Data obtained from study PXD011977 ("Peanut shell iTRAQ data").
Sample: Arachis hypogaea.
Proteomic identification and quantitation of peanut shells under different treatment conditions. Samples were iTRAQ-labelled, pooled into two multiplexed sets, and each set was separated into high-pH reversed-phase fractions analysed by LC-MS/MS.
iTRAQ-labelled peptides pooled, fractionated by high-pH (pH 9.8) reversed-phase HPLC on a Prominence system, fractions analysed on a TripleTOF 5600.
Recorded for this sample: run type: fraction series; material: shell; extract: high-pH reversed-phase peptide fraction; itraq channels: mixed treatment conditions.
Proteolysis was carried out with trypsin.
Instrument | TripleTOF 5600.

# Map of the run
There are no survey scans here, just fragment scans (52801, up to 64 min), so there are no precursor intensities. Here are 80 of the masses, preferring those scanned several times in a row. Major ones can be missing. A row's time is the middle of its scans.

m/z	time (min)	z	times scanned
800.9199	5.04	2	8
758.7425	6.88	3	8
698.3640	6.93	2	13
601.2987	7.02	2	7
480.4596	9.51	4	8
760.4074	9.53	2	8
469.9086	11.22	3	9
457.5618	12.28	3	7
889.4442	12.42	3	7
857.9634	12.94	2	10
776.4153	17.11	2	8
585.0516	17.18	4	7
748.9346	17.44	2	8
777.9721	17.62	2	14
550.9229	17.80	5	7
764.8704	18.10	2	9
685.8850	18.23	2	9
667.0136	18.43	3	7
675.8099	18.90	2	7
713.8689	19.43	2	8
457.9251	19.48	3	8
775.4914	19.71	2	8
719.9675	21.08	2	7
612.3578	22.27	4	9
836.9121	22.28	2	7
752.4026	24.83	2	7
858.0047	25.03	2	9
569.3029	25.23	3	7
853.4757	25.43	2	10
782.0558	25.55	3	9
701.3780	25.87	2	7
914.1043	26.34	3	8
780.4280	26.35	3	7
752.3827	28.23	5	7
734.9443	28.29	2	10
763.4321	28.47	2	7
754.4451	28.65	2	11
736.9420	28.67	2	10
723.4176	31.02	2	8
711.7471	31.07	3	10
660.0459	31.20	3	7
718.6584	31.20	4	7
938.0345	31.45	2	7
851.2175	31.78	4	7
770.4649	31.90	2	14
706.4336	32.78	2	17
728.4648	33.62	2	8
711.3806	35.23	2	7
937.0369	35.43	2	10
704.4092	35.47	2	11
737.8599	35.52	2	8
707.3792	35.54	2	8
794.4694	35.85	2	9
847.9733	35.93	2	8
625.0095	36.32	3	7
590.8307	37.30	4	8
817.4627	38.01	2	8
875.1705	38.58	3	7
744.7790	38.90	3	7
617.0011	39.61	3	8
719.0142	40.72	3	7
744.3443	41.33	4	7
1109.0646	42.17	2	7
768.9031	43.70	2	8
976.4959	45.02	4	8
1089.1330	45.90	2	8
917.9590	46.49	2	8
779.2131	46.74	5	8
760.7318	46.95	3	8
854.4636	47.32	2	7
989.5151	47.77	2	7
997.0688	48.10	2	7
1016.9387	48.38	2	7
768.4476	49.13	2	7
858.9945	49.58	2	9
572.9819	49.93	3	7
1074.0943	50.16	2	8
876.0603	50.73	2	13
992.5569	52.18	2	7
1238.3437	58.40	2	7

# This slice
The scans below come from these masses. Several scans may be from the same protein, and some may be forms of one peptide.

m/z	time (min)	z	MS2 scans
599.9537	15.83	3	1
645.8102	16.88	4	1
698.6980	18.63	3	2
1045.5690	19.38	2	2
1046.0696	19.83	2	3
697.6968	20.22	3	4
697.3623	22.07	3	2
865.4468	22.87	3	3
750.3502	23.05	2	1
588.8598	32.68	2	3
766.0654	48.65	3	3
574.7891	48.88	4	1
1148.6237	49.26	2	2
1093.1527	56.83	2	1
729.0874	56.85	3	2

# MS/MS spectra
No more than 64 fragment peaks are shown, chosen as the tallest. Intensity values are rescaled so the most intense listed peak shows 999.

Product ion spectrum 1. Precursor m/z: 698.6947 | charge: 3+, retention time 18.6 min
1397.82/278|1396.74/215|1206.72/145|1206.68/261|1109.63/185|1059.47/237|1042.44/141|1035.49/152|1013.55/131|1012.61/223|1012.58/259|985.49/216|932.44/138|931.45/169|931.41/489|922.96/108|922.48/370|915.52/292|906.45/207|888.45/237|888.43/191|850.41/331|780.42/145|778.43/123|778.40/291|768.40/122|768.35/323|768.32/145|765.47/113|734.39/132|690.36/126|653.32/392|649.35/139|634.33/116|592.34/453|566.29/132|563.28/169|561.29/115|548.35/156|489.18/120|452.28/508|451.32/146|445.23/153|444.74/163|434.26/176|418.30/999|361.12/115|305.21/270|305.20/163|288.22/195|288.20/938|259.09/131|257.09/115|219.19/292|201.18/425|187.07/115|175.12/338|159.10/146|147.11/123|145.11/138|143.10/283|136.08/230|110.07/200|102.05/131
Candidates, best first:
1. [iTRAQ8plex]-FPHSDPPPPGTLSLTAR [strong]
What each peak is:
- b1, 452.28
- y1, 175.12
- y9, 915.52
- cleaved tag, 305.21
- y12, 1206.68
- y10, 1012.58
- b5, 888.45
- b6, 985.49
- immonium H, 110.07
- y11, 1109.63

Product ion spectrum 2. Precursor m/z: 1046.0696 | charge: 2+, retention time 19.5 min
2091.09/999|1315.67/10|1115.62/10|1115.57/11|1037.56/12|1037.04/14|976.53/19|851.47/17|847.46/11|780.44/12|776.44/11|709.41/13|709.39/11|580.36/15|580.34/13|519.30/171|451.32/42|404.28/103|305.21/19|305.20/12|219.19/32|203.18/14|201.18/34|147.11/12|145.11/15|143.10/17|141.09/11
Candidates, best first:
1. [iTRAQ8plex]-VN[Deamidated]GSLAEYTAAEEK[iTRAQ8plex] [strong]
What each peak is:
- precursor, 2091.09
- b2, 519.30
- b1, 404.28
- y1, 451.32
- b7, 976.53
- y5, 851.47
- y2, 580.36
- precursor-H2O²⁺, 1037.04
- y3, 709.41
- precursor-NH3²⁺, 1037.56
- y4, 780.44
- y7, 1115.57
- b5, 776.44
- y9, 1315.67

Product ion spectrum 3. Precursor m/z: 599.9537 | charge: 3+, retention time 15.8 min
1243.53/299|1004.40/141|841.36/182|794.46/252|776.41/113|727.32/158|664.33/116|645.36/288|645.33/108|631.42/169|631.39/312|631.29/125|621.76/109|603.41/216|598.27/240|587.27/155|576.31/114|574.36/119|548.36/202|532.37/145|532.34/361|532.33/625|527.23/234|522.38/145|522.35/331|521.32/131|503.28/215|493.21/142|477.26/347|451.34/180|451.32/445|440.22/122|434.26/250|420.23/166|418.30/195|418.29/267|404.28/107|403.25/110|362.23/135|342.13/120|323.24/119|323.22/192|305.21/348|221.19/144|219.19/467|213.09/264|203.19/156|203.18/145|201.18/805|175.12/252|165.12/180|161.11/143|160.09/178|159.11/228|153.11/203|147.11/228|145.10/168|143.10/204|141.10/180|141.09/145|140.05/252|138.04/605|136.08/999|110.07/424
Candidates, best first: no confident match

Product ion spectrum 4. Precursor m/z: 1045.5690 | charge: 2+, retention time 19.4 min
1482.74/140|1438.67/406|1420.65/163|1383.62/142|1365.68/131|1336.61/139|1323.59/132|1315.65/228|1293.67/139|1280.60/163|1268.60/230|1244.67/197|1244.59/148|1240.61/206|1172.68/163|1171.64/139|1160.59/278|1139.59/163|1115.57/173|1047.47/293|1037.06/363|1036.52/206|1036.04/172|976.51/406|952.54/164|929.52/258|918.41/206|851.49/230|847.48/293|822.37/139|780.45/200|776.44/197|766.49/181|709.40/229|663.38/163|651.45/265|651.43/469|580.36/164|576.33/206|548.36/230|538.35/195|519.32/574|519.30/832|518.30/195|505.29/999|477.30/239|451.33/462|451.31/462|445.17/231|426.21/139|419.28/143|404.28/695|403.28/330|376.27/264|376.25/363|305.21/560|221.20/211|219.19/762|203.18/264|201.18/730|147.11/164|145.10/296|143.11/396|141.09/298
Compared with scan 2, this peptide measures about 1.00 Da lighter. Shared peaks include scan 2's b1, y1, y2, y3, y4, y7 and y9.
Candidates, best first:
1. [iTRAQ8plex]-VNGSLAEYTAAEEK[iTRAQ8plex] [very strong]
What each peak is:
- b1, 404.28
- cleaved tag, 305.21
- y1, 451.33
- precursor-NH3²⁺, 1037.06
- y5, 851.49
- y3, 709.40
- y9, 1315.65
- y4, 780.45
- y7, 1115.57
- y2, 580.36
- y6, 952.54
- b10-NH3, 1293.67

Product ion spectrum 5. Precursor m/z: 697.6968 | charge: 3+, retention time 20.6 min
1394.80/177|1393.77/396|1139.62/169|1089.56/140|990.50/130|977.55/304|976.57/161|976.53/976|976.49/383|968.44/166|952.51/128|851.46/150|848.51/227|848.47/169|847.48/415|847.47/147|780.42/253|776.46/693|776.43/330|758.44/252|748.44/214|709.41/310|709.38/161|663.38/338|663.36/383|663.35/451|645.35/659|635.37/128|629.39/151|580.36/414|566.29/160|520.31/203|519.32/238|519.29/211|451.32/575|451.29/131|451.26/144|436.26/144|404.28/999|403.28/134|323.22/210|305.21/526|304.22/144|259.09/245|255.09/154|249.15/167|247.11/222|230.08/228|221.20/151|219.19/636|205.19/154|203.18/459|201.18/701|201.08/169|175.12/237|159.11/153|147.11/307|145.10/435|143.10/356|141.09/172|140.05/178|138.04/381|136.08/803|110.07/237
The same neutral mass as scan 2, in a different charge state. Recurring here: scan 2's b1, b5, b7, y1, y2, y3 and y5.
Candidates, best first:
1. [iTRAQ8plex]-VN[Deamidated]GSLAEYTAAEEK[iTRAQ8plex] [very strong]
What each peak is:
- b1, 404.28
- b7, 976.53
- immonium Y, 136.08
- b5, 776.46
- b4-H2O, 645.35
- y1, 451.32
- cleaved tag, 305.21
- b6, 847.48
- y2, 580.36
- b4, 663.36
- y3, 709.41
- b5-H2O, 758.44
- b2, 519.32
- y5, 851.46
- a4, 635.37
- y6, 952.51

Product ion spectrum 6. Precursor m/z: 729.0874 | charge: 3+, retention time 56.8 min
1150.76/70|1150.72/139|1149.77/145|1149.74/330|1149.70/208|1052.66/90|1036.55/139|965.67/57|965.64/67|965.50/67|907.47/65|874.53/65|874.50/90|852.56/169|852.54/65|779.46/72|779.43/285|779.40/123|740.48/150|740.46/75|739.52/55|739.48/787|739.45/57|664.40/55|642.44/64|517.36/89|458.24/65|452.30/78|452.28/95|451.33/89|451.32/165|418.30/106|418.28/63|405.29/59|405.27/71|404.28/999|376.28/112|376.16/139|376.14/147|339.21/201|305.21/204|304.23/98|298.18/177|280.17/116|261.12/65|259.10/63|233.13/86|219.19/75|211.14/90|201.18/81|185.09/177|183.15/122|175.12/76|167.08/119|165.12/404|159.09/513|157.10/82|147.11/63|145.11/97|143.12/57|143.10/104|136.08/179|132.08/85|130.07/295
Candidates, best first:
1. [iTRAQ8plex]-VPYDWAPSILPIQILR [very strong]
What each peak is:
- b1, 404.28
- y6, 739.48
- immonium W, 159.09
- y10, 1149.74
- b4, 779.43
- cleaved tag, 305.21
- internal PIQ, 339.21
- immonium Y, 136.08
- internal PSI, 298.18
- internal PS, 185.09
- y7, 852.56
- b6, 1036.55
- internal LP-CO, 183.15
- internal PS-H2O, 167.08
- internal PSI-H2O, 280.17
- a1, 376.28
- internal LP, 211.14
- internal PY-CO, 233.13
- internal PS-CO, 157.10
- y1, 175.12
- y8, 965.64
- b5, 965.50
- internal PY, 261.12
- y5, 642.44
- b3, 664.40

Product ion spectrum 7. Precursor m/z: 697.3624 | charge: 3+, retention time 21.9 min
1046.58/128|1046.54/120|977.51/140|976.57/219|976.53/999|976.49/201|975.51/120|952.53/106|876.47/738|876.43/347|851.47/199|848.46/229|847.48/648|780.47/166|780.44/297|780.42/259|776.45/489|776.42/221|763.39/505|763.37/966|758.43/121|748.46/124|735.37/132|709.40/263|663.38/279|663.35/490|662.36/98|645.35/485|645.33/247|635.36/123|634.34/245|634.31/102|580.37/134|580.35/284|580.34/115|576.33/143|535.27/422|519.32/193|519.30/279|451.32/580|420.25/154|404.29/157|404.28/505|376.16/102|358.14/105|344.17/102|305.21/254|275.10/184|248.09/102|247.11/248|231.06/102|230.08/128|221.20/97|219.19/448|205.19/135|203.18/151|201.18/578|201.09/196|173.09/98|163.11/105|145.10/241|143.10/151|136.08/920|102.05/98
Same neutral mass as scan 4, at another charge, but 2 min later. Recurring here: that scan's b1, y1, y2, y3, y4, y5 and y6.
Candidates, best first:
1. [iTRAQ8plex]-VNGSLAEYTAAEEK[iTRAQ8plex] [very strong]
What each peak is:
- immonium Y, 136.08
- y1, 451.32
- b1, 404.28
- b4-NH3, 645.35
- y4, 780.44
- y2, 580.35
- y3, 709.40
- cleaved tag, 305.21
- y5, 851.47
- b5-NH3, 758.43
- y6, 952.53
- immonium E, 102.05

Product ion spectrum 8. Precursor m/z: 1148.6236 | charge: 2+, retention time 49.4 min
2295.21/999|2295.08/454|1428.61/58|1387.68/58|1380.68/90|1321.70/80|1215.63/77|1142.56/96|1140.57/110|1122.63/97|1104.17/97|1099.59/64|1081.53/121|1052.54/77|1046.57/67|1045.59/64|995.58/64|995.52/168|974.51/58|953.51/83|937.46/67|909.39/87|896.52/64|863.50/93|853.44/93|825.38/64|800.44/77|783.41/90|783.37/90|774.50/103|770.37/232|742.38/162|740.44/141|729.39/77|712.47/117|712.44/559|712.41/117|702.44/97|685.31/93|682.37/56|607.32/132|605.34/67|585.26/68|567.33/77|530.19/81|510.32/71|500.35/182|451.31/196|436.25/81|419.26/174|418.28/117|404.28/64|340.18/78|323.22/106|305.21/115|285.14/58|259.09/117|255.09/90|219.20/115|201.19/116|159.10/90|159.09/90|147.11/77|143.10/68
Candidates, best first:
1. [iTRAQ8plex]-NMGYPVDGLAFDPDLVIR [strong]
What each peak is:
- y6, 712.44
- b4, 770.37
- y4, 500.35
- a4, 742.38
- b3, 607.32
- b7, 1081.53
- cleaved tag, 305.21
- y9, 1045.59

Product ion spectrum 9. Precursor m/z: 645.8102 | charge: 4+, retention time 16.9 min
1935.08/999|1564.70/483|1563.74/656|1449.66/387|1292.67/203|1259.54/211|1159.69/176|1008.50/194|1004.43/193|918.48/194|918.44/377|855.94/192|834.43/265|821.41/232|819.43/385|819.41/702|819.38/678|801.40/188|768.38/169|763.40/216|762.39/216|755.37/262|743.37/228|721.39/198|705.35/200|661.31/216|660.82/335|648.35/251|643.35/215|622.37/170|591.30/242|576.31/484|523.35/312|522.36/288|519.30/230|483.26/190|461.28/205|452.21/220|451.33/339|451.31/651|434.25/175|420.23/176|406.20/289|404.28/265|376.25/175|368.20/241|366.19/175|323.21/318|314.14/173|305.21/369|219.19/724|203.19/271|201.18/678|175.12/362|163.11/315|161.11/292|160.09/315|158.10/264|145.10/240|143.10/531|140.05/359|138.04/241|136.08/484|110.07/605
Candidates, best first:
1. [iTRAQ8plex]-GNDARFPEEENVVGGEGIGSSR [very strong]
What each peak is:
- y9, 819.41
- b11, 1563.74
- y6, 576.31
- y1, 175.12
- b9²⁺, 660.82
- y4, 406.20
- y1-NH3, 158.10
- b3, 591.30
- y8, 762.39
- y7, 705.35
- y10, 918.48
- b6²⁺, 483.26
- y9-H2O, 801.40

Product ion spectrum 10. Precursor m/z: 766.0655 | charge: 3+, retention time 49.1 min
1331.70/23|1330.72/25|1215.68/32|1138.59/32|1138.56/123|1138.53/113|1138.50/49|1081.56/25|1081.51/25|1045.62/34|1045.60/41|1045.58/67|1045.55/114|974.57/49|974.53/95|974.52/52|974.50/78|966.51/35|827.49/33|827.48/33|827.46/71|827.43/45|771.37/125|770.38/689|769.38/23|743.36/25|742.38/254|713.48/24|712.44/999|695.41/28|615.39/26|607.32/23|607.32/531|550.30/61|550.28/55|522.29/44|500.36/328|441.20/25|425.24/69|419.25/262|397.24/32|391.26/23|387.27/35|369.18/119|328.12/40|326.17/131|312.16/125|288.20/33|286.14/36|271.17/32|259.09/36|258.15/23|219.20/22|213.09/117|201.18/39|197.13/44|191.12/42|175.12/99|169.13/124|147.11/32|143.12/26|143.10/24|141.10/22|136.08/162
Same neutral mass as scan 8, at another charge and at about the same time. Recurring here: that scan's b3, b4, b7, y4, y6 and y9.
Candidates, best first:
1. [iTRAQ8plex]-NMGYPVDGLAFDPDLVIR [very strong]
What each peak is:
- y6, 712.44
- b4, 770.38
- b3, 607.32
- y4, 500.36
- b1, 419.25
- immonium Y, 136.08
- internal PDL, 326.17
- internal PVD, 312.16
- internal PV-CO, 169.13
- b8, 1138.56
- internal PVDG, 369.18
- internal DP, 213.09
- y1, 175.12
- y8, 974.53
- y7, 827.46
- internal PDLV, 425.24
- y9, 1045.58
- b2, 550.30
- a2, 522.29
- internal PV, 197.13
- internal DPD, 328.12
- internal DGL, 286.14
- b6, 966.51
- y3, 387.27
- y2, 288.20
- y11, 1215.68
- y2-NH3, 271.17
- y6-NH3, 695.41
- y5, 615.39
- y12, 1330.72
- b7, 1081.51
- internal DPDL, 441.20
- a1, 391.26

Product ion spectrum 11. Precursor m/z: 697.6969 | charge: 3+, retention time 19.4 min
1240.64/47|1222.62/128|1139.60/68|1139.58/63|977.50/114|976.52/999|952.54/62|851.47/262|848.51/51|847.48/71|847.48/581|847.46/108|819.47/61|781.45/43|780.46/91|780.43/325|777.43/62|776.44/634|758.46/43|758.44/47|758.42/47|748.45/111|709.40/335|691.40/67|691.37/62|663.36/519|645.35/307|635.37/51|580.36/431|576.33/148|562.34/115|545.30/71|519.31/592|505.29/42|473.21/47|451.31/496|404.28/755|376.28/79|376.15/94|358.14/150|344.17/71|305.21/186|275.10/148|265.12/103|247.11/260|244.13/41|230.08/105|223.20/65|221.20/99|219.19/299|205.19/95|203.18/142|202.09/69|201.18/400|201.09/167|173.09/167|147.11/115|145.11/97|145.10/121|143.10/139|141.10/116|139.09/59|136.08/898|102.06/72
The same precursor as scan 5. The peaks in common include that scan's b4, b5, b6, b7, y1, y2, y3 and y5.
Candidates, best first:
1. [iTRAQ8plex]-VN[Deamidated]GSLAEYTAAEEK[iTRAQ8plex] [very strong]
What each peak is:
- b7, 976.52
- immonium Y, 136.08
- b1, 404.28
- b5, 776.44
- b2, 519.31
- b4, 663.36
- y1, 451.31
- y2, 580.36
- y3, 709.40
- y4, 780.43
- b4-H2O, 645.35
- y5, 851.47
- internal YT-H2O, 247.11
- cleaved tag, 305.21
- internal TA, 173.09
- internal AE, 201.09
- b3, 576.33
- b9-H2O, 1222.62
- internal TA-CO, 145.10
- y2-H2O, 562.34
- a5, 748.45
- internal YT, 265.12
- a1, 376.28
- immonium E, 102.06
- b6, 847.48
- y3-H2O, 691.40
- b8, 1139.58
- b5-H2O, 758.44
- b9, 1240.64
- internal TAA, 244.13

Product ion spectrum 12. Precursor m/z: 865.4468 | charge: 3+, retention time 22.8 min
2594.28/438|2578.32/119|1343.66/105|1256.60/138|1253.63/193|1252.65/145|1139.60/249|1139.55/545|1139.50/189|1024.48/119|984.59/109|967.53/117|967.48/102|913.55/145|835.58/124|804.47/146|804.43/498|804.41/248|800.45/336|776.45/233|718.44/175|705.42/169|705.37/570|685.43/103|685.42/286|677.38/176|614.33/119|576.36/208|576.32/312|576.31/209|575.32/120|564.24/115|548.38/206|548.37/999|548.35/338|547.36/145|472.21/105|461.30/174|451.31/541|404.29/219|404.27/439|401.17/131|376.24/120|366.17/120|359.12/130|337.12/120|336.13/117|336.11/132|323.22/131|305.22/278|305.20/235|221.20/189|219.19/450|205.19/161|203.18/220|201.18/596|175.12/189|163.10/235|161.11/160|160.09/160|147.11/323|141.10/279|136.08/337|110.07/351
Candidates, best first:
1. [iTRAQ8plex]-VGDEVYGDINENALDHPK[iTRAQ8plex] as its M+1 isotope [moderate]
2. [iTRAQ8plex]-VGDEVYGDIN[Deamidated]ENALDHPK[iTRAQ8plex] [very weak]
Deamidation and a 13C precursor both add about 1 Da.
What each peak is for the first candidate:
- y2, 548.37
- b4, 705.37
- b8, 1139.55
- y1, 451.31
- b5, 804.43
- immonium H, 110.07
- immonium Y, 136.08
- y4, 800.45
- b3, 576.32
- b2, 461.30
- y5, 913.55
- b9, 1252.65
- internal LDH, 366.17
- y8²⁺, 614.33
- y6, 984.59
- y3, 685.43

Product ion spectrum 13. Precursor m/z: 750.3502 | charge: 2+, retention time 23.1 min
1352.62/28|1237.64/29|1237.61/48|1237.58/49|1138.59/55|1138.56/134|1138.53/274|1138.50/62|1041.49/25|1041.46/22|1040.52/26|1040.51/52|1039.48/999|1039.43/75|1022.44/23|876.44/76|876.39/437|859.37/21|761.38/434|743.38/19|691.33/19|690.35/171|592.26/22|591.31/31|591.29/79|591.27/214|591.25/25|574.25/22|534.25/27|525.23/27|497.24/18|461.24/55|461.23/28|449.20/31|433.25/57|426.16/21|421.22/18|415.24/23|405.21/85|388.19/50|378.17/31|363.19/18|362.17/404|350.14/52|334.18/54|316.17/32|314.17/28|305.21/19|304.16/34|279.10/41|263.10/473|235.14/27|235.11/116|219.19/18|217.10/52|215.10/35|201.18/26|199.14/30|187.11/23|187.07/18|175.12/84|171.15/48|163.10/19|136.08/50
Candidates, best first:
1. FDVVYDAVGETER [very strong]
What each peak is:
- y9, 1039.48
- b2, 263.10
- y8, 876.39
- y7, 761.38
- b3, 362.17
- y10, 1138.53
- y5, 591.27
- y6, 690.35
- a2, 235.11
- y3, 405.21
- y1, 175.12
- a4, 433.25
- b4, 461.24
- a3, 334.18
- internal YDA, 350.14
- immonium Y, 136.08
- y3-NH3, 388.19
- internal VV-CO, 171.15
- y11, 1237.61
- internal YD, 279.10
- internal DV, 215.10
- y2, 304.16
- internal VYD, 378.17
- internal VYDA, 449.20
- internal VV, 199.14
- y12, 1352.62
- internal DVV, 314.17
- y4, 534.25
- internal DV-CO, 187.11
- y9-NH3, 1022.44
- y5-NH3, 574.25
- y8-NH3, 859.37
- y7-H2O, 743.38
- internal DA, 187.07

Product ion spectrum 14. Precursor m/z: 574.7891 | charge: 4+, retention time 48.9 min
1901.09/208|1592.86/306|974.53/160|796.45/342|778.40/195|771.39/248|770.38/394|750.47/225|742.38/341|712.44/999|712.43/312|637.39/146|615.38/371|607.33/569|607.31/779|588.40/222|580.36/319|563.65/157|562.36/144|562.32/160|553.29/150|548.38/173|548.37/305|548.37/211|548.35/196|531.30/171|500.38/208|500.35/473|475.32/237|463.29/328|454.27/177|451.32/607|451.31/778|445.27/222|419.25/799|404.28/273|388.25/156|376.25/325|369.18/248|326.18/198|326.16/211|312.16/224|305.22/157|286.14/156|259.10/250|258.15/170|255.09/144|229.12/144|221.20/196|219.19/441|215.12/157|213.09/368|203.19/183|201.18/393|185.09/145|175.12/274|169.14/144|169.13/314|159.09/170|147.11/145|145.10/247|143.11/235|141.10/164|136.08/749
Same neutral mass as scan 10, at another charge and at about the same time. The peaks in common include scan 10's b1, b3, b4, y1, y4, y5, y6 and y8.
Candidates, best first:
1. [iTRAQ8plex]-NMGYPVDGLAFDPDLVIR [strong]
What each peak is:
- b1, 419.25
- b3, 607.31
- immonium Y, 136.08
- y4, 500.35
- b4, 770.38
- y5, 615.38
- a4, 742.38
- y6, 712.43
- y1, 175.12
- internal PVD, 312.16
- y8, 974.53

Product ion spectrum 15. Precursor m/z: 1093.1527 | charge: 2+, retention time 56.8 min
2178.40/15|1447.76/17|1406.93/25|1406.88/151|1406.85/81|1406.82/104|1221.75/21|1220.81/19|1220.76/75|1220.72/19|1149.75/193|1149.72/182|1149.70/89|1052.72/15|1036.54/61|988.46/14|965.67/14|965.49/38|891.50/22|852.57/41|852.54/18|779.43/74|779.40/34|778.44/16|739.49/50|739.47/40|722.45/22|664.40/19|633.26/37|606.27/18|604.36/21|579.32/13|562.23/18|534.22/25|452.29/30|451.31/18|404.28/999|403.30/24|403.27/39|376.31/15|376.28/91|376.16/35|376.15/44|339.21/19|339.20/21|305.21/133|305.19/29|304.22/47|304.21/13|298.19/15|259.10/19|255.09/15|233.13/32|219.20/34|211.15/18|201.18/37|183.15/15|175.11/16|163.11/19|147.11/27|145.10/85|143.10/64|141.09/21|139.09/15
Same neutral mass as scan 6, at another charge and at about the same time. Shared peaks include that scan's b1, b3, b4, b5, b6, y6, y7 and y10.
Candidates, best first:
1. [iTRAQ8plex]-VPYDWAPSILPIQILR [very strong]
What each peak is:
- b1, 404.28
- y10, 1149.72
- cleaved tag, 305.21
- y12, 1406.85
- y11, 1220.76
- b4, 779.43
- b6, 1036.54
- internal PYD, 376.15
- y7, 852.57
- y6, 739.47
- b5, 965.49
- internal LPIQ, 452.29
- y6-NH3, 722.45
- y15²⁺, 891.50
- b3, 664.40
- internal PYDW, 562.23
- y8, 965.67

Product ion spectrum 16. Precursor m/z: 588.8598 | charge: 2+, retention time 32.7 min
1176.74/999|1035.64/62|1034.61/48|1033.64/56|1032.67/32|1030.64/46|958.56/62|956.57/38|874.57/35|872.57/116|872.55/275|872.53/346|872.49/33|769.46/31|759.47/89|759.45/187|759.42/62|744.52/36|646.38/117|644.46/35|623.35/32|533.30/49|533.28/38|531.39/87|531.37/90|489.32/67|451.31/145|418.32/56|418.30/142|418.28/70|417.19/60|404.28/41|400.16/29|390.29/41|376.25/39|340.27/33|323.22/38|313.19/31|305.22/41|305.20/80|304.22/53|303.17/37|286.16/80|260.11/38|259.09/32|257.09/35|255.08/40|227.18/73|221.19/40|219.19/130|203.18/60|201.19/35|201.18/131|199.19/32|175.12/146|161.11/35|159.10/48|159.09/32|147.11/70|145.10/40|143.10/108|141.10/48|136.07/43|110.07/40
Candidates, best first:
1. [iTRAQ8plex]-LLIVMQR [very strong]
What each peak is:
- precursor, 1176.74
- y6, 759.45
- y1, 175.12
- b1, 418.30
- y5, 646.38
- b2, 531.39
- y3-NH3, 417.19
- y4, 533.30
- y2, 303.17
- b3, 644.46
- b5, 874.57

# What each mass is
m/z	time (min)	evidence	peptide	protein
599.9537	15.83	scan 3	unknown	-
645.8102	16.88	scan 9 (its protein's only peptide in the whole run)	[iTRAQ8plex]-GNDARFPEEENVVGGEGIGSSR	Bifunctional dethiobiotin synthetase/7,8-diamino-pelargonic acid aminotransferase (A0A445AV36) (rests on one peptide)
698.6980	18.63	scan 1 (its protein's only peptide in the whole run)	[iTRAQ8plex]-FPHSDPPPPGTLSLTAR	Glycosyltransferase (A0A6B9V2A3) (rests on one peptide)
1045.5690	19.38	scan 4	[iTRAQ8plex]-VNGSLAEYTAAEEK[iTRAQ8plex]	Enoyl reductase (ER) domain-containing protein (A0A445CUR8)
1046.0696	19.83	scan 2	[iTRAQ8plex]-VN[Deamidated]GSLAEYTAAEEK[iTRAQ8plex]	Enoyl reductase (ER) domain-containing protein (A0A445CUR8)
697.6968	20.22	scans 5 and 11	[iTRAQ8plex]-VN[Deamidated]GSLAEYTAAEEK[iTRAQ8plex]	Enoyl reductase (ER) domain-containing protein (A0A445CUR8)
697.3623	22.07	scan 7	[iTRAQ8plex]-VNGSLAEYTAAEEK[iTRAQ8plex]	Enoyl reductase (ER) domain-containing protein (A0A445CUR8)
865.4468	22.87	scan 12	[iTRAQ8plex]-VGDEVYGDINENALDHPK[iTRAQ8plex] as its M+1 isotope (uncertain)	a variant or close relative of Enoyl reductase (ER) domain-containing protein (A0A445CUR8)
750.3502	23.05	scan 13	FDVVYDAVGETER	Enoyl reductase (ER) domain-containing protein (A0A445CUR8)
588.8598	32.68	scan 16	[iTRAQ8plex]-LLIVMQR	5'-nucleotidase domain-containing protein (A0A445EKR7)
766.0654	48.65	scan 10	[iTRAQ8plex]-NMGYPVDGLAFDPDLVIR	5'-nucleotidase domain-containing protein (A0A445EKR7)
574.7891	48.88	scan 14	[iTRAQ8plex]-NMGYPVDGLAFDPDLVIR	5'-nucleotidase domain-containing protein (A0A445EKR7)
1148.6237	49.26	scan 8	[iTRAQ8plex]-NMGYPVDGLAFDPDLVIR	5'-nucleotidase domain-containing protein (A0A445EKR7)
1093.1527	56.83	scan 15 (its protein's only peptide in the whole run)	[iTRAQ8plex]-VPYDWAPSILPIQILR	Neutral ceramidase (A0A445C2T4) (rests on one peptide)
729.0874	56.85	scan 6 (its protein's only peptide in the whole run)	[iTRAQ8plex]-VPYDWAPSILPIQILR	Neutral ceramidase (A0A445C2T4) (rests on one peptide)

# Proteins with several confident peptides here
- Scans 2, 4, 5, 7, 11, 12 and 13: 3 peptides of Enoyl reductase (ER) domain-containing protein (Ahy_A06g029967, A0A445CUR8) or of its close relatives.
- Scans 8, 10, 14 and 16: 2 peptides of 5'-nucleotidase domain-containing protein (Ahy_A01g000554, A0A445EKR7). These scans cover residues 193-210 and 539-545 of its 627 residues.